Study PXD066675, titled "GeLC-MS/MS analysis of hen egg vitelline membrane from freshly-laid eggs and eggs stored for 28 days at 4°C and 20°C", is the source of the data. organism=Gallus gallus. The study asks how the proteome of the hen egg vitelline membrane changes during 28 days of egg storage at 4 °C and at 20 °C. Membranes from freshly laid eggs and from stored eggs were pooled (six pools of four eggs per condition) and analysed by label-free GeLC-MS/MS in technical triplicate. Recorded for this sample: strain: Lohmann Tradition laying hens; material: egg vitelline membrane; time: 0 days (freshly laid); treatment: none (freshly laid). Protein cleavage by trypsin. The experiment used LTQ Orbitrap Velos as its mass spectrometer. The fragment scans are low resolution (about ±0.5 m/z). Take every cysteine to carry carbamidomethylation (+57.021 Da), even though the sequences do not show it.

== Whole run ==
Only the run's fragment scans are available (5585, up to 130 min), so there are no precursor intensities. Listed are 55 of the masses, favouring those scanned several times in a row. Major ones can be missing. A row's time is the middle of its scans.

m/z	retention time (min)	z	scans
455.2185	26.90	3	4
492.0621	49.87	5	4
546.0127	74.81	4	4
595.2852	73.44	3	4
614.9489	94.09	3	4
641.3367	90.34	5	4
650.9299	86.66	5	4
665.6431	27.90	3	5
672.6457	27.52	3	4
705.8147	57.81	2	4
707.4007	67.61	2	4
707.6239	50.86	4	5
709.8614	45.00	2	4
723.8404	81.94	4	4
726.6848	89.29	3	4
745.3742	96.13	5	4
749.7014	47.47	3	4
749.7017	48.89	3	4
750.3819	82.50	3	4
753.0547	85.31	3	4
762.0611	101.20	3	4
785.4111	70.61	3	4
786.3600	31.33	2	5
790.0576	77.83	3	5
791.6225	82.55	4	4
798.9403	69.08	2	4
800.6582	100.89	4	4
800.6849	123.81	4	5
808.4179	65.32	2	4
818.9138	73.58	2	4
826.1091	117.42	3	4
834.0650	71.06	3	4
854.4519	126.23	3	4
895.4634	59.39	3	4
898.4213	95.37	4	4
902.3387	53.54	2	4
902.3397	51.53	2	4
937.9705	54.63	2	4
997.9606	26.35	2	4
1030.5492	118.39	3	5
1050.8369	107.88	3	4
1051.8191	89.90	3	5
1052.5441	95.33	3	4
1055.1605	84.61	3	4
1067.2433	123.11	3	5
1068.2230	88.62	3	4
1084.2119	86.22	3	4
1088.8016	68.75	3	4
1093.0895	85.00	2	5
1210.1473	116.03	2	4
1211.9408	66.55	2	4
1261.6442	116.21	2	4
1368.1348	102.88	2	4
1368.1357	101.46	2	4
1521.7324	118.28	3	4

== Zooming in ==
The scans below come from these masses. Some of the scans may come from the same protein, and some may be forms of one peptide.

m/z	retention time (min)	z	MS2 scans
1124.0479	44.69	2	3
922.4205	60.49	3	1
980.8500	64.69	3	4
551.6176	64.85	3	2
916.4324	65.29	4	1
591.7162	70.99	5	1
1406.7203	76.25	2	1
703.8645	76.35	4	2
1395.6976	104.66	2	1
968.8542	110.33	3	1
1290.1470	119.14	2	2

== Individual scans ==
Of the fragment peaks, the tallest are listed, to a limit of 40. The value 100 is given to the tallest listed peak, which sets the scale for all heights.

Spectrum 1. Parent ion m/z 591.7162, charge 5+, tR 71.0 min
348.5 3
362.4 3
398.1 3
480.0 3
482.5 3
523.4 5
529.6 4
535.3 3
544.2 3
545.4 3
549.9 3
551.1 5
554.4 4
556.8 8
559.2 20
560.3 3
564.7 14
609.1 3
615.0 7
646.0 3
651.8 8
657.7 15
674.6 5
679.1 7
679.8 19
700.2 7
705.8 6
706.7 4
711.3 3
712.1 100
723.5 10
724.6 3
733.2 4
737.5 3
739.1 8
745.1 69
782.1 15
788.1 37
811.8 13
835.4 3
Potential peptides: {"LKPIAAEVYEHTEGSTTSYYAVAVVKK": "very likely, 90%"}
From: Ovotransferrin (P02789)
Ions assigned:
mz,ion
523.4,b5+
564.7,y10++
657.7,y18+++
712.1,y19+++
723.5,b7+
724.6,b7+ iso1
737.5,y14++
745.1,y20+++
788.1,y21+++
811.8,y22+++

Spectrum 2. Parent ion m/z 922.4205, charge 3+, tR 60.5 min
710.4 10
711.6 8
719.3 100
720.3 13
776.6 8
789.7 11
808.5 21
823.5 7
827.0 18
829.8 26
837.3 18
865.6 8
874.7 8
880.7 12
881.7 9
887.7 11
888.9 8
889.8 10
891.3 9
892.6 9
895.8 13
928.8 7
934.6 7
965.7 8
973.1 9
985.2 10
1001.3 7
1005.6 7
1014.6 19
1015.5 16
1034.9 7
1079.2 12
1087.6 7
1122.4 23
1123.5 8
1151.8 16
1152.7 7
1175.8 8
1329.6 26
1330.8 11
Potential peptides: {"YDDESQCSKTDERPASYFAVAVAR": "very likely, 90%"}
From: Ovotransferrin (P02789)
Ions assigned:
mz,ion
719.3,y13++
776.6,y14++
827.0,y15++
891.3,y16++
934.6,y17++
965.7,y9-H2O+
1005.6,y18-H2O++
1014.6,y18++
1122.4,y20++
1151.8,y11+
1152.7,y11+ iso1
1175.8,b20++
1329.6,b11+
1330.8,b11+ iso1

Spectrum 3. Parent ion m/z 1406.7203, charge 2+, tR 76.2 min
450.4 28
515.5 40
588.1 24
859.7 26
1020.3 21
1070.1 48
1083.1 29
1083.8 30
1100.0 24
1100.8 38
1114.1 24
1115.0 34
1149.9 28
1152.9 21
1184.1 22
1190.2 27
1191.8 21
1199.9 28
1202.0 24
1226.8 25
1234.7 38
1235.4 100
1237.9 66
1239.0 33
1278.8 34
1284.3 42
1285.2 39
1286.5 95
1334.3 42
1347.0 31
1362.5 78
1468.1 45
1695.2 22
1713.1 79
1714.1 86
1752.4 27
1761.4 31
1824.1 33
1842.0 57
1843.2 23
Potential peptides: {"LKPVAAEVYEHTEGSTTSYYAVAVVK": "very likely, 90%"}
From: a variant or close relative of Ovotransferrin (P02789)
Ions assigned:
mz,ion
515.5,y5+
1083.8,b10-NH3+ or y10-NH3+
1100.8,y10+ or b10+
1149.9,b21++
1152.9,y21++
1202.0,y11+
1237.9,b11+
1239.0,b11+ iso1
1284.3,b24++
1286.5,y24++
1468.1,b13+
1713.1,y16+
1714.1,y16+ iso1
1842.0,y17+
1843.2,y17+ iso1

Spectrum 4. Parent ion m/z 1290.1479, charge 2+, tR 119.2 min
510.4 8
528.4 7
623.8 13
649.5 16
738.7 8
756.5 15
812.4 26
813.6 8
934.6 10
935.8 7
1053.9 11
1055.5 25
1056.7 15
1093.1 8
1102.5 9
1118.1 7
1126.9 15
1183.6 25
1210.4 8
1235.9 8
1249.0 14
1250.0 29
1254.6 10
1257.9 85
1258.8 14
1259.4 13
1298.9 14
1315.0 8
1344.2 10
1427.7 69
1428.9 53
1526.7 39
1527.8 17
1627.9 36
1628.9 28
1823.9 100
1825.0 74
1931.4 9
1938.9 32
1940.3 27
Potential peptides: {"TLILSLDPVTVEDQGWYWCGVK": "near certain, 99%"}
From: Polymeric immunoglobulin receptor (PIGR, A0A8V1ACV0)
Ions assigned:
mz,ion
510.4,b5-H2O+
528.4,b5+
649.5,y5+
738.7,b7-H2O+
756.5,b7+
812.4,y6+
813.6,y6+ iso1
934.6,b9-H2O+
935.8,b9-H2O+ iso1
1053.9,b10+
1055.5,y8+
1056.7,y8+ iso1
1126.9,y19++
1183.6,y9+
1298.9,y10+
1427.7,y11+
1428.9,y11+ iso1
1526.7,y12+
1527.8,y12+ iso1
1627.9,y13+
1628.9,y13+ iso1
1823.9,y15+
1825.0,y15+ iso1
1938.9,y16+

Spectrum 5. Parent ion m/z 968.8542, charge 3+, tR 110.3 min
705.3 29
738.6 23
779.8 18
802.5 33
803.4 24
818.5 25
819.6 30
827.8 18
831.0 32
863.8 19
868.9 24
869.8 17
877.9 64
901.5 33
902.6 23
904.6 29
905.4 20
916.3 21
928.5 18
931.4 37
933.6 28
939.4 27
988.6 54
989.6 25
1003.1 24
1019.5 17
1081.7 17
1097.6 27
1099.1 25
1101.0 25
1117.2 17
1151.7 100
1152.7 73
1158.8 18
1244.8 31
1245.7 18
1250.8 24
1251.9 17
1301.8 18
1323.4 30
Potential peptides: {"YPPKTSLNPVFGPQQVYGLIDGSVSIK": "very likely, 90%"}
From: Polymeric immunoglobulin receptor (PIGR, A0A8V1ACV0)
Ions assigned:
mz,ion
705.3,y7+
802.5,y15++
818.5,y8+
827.8,b15++
831.0,y16++
877.9,b16++
901.5,b8+
902.6,b8+ iso1
904.6,y17++
931.4,y9+
988.6,y10+
989.6,y10+ iso1
1097.6,b10+
1151.7,y11+
1152.7,y11+ iso1
1244.8,b11+
1245.7,b11+ iso1
1250.8,y12+
1251.9,y12+ iso1
1301.8,b12+
1323.4,b25++

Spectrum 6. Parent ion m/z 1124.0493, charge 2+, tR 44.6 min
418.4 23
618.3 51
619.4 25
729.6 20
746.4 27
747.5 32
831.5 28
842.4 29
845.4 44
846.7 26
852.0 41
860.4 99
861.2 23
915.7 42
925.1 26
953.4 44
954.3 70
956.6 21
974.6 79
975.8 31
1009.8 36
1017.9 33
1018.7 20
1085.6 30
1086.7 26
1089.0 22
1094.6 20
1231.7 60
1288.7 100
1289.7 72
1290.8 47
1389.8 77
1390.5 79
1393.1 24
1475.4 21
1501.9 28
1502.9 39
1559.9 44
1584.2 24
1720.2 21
Potential peptides: {"IVEGECGLTGKEEVQAEVGSR": "near certain, 99%"}
From: Polymeric immunoglobulin receptor (PIGR, A0A8V1ACV0)
Ions assigned:
mz,ion
418.4,y4+
618.3,y6+
619.4,y6+ iso1
746.4,y7+
845.4,y8+
860.4,y16++
915.7,b17++
925.1,y17++
953.4,y18++
956.6,y9-H2O+ or b18-NH3++
974.6,y9+
1017.9,y19++
1231.7,y11+
1288.7,y12+
1289.7,y12+ iso1
1389.8,y13+
1501.9,b14+
1502.9,y14+
1559.9,y15+

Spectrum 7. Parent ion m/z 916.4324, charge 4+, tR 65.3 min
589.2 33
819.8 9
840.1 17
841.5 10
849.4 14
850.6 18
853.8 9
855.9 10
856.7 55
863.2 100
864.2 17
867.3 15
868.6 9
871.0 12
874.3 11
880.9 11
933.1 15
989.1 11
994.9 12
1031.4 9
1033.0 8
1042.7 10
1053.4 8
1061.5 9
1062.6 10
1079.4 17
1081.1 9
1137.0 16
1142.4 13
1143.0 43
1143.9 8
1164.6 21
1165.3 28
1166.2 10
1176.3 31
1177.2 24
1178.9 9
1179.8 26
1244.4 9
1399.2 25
Potential peptides: {"HTTVNENAPDQKDEYELLCLDGSRQPVD(me)NYK": "long shot, 20%", "HTTVNENAPDQKDEYELLCLDGSR(me)QPVDNYK": "long shot, 10%"}
The site of the modification is ambiguous.
From: Ovotransferrin (P02789), if the peptide is right
Ions assigned (best match):
mz,ion
589.2,y10++
840.1,y14++
849.4,b8-H2O+
863.2,b15-H2O++ or b15-NH3++
867.3,b8+
933.1,y23+++
1042.7,y17++
1061.5,b10-H2O+
1079.4,b10+
1142.4,y29+++
1164.6,y19++
1176.3,y30+++

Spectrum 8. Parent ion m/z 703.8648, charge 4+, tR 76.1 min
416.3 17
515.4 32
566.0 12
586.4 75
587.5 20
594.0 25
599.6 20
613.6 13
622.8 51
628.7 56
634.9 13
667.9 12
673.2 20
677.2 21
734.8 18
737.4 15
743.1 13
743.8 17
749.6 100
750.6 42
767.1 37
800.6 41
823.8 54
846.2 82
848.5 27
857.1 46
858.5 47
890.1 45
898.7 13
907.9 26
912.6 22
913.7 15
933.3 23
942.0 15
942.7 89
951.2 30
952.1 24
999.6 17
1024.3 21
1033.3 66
Potential peptides: {"LKPVAAEVYEHTEGSTTSYYAVAVVK": "very likely, 90%"}
From: a variant or close relative of Ovotransferrin (P02789)
Ions assigned:
mz,ion
416.3,y4+
515.4,y5+
586.4,y6+
587.5,y6+ iso1
734.8,b13++
749.6,y7+
750.6,y7+ iso1
767.1,b21+++
823.8,b23+++
857.1,y16++ or b16++
898.7,b17-H2O++
907.9,b17++
912.6,y8+
913.7,y8+ iso1
951.2,b18++
999.6,y9+

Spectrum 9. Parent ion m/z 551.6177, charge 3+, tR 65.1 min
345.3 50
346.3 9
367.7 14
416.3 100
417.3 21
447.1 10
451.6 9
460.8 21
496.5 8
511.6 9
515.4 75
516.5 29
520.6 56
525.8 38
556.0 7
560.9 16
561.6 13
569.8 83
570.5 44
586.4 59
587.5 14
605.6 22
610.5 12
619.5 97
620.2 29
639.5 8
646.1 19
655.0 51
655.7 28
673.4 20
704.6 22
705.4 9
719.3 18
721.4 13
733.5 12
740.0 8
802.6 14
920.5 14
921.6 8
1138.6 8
Potential peptides: {"TDERPASYFAVAVAR": "near certain, 99%"}
From: Ovotransferrin (P02789)
Ions assigned:
mz,ion
345.3,y3+
367.7,y7++
416.3,y4+
417.3,y4+ iso1
460.8,b8++
515.4,y5+
516.5,y5+ iso1
560.9,b10-H2O++
569.8,b10++
586.4,y6+
587.5,y6+ iso1
610.5,b11-H2O++
619.5,b11++
704.6,b13++
719.3,y13++
733.5,y7+
740.0,b14++
920.5,b8+
921.6,b8+ iso1
1138.6,b10+

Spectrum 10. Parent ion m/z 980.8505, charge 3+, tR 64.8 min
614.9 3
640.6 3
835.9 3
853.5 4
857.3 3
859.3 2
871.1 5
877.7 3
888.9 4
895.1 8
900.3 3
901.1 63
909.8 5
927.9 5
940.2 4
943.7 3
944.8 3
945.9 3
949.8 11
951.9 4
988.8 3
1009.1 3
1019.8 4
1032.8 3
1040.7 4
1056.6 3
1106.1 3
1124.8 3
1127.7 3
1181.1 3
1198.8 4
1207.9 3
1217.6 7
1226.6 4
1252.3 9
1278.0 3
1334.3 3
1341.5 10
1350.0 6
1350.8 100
Relative to scan 8, the neutral mass is about 128.10 Da heavier. Shifted by that mass: scan 8's y7+ to 877.7 (y8+ here), y8+ to 1040.7 (y9+ here), y9+ to 1127.7 (y10+ here).
Potential peptides: {"LKPVAAEVYEHTEGSTTSYYAVAVVKK": "very likely, 90%"}
From: a variant or close relative of Ovotransferrin (P02789)
Ions assigned:
mz,ion
877.7,y8+
1040.7,y9+
1127.7,y10+
1181.1,y21++
1252.3,y23++
1341.5,y25-H2O++ or y25-NH3++

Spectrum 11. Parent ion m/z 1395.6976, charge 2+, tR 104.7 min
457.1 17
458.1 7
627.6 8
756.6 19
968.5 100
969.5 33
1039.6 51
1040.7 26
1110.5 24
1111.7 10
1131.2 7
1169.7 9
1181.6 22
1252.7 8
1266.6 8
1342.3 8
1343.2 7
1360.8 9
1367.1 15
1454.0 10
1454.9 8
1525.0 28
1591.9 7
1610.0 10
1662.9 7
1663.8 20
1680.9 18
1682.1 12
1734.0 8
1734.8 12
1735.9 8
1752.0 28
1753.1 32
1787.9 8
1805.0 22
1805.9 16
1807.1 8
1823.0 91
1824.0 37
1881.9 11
Potential peptides: {"AANISPELLDLEASNAAAAPDEAVPQGR": "very likely, 90%"}
From: Polymeric immunoglobulin receptor (PIGR, A0A8V1ACV0)
Ions assigned:
mz,ion
457.1,y4+ or b5+
627.6,y6+
756.6,y7+
968.5,y9+
969.5,y9+ iso1
1039.6,y10+
1040.7,y10+ iso1
1110.5,y11+
1111.7,y11+ iso1
1181.6,y12+
1252.7,y13+
1266.6,b12+
1454.0,y15+
1454.9,y15+ iso1
1525.0,y16+
1591.9,b16-H2O+
1610.0,b16+
1662.9,b17-H2O+
1663.8,b17-NH3+
1680.9,b17+
1682.1,b17+ iso1
1734.0,b18-H2O+
1734.8,b18-NH3+
1735.9,b18-NH3+ iso1
1752.0,b18+
1753.1,b18+ iso1
1805.0,b19-H2O+
1805.9,b19-H2O+ iso1
1823.0,b19+
1824.0,b19+ iso1
1881.9,y19+

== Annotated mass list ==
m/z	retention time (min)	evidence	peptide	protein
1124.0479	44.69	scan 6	IVEGECGLTGKEEVQAEVGSR	PIGR
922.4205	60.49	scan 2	YDDESQCSKTDERPASYFAVAVAR	Ovotransferrin (P02789)
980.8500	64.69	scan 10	LKPVAAEVYEHTEGSTTSYYAVAVVKK	a variant or close relative of Ovotransferrin (P02789)
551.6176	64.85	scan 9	TDERPASYFAVAVAR	Ovotransferrin (P02789)
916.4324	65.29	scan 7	HTTVNENAPDQKDEYELLCLDGSRQPVD(me)NYK (only a guess)	Ovotransferrin (P02789), if the peptide is right
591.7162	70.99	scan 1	LKPIAAEVYEHTEGSTTSYYAVAVVKK	Ovotransferrin (P02789)
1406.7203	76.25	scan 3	LKPVAAEVYEHTEGSTTSYYAVAVVK	a variant or close relative of Ovotransferrin (P02789)
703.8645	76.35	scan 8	LKPVAAEVYEHTEGSTTSYYAVAVVK	a variant or close relative of Ovotransferrin (P02789)
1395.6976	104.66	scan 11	AANISPELLDLEASNAAAAPDEAVPQGR	PIGR
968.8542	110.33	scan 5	YPPKTSLNPVFGPQQVYGLIDGSVSIK	PIGR
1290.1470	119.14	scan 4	TLILSLDPVTVEDQGWYWCGVK	PIGR

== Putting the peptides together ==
- Scans 1, 2, 3, 8, 9 and 10: 5 peptides of Ovotransferrin (P02789) or of its close relatives. Scan 7 may belong here too.
- Scans 4, 5, 6 and 11: 4 peptides of Polymeric immunoglobulin receptor (PIGR, A0A8V1ACV0). These scans cover residues 35-61, 366-386, 435-456 and 476-503 of its 661 residues.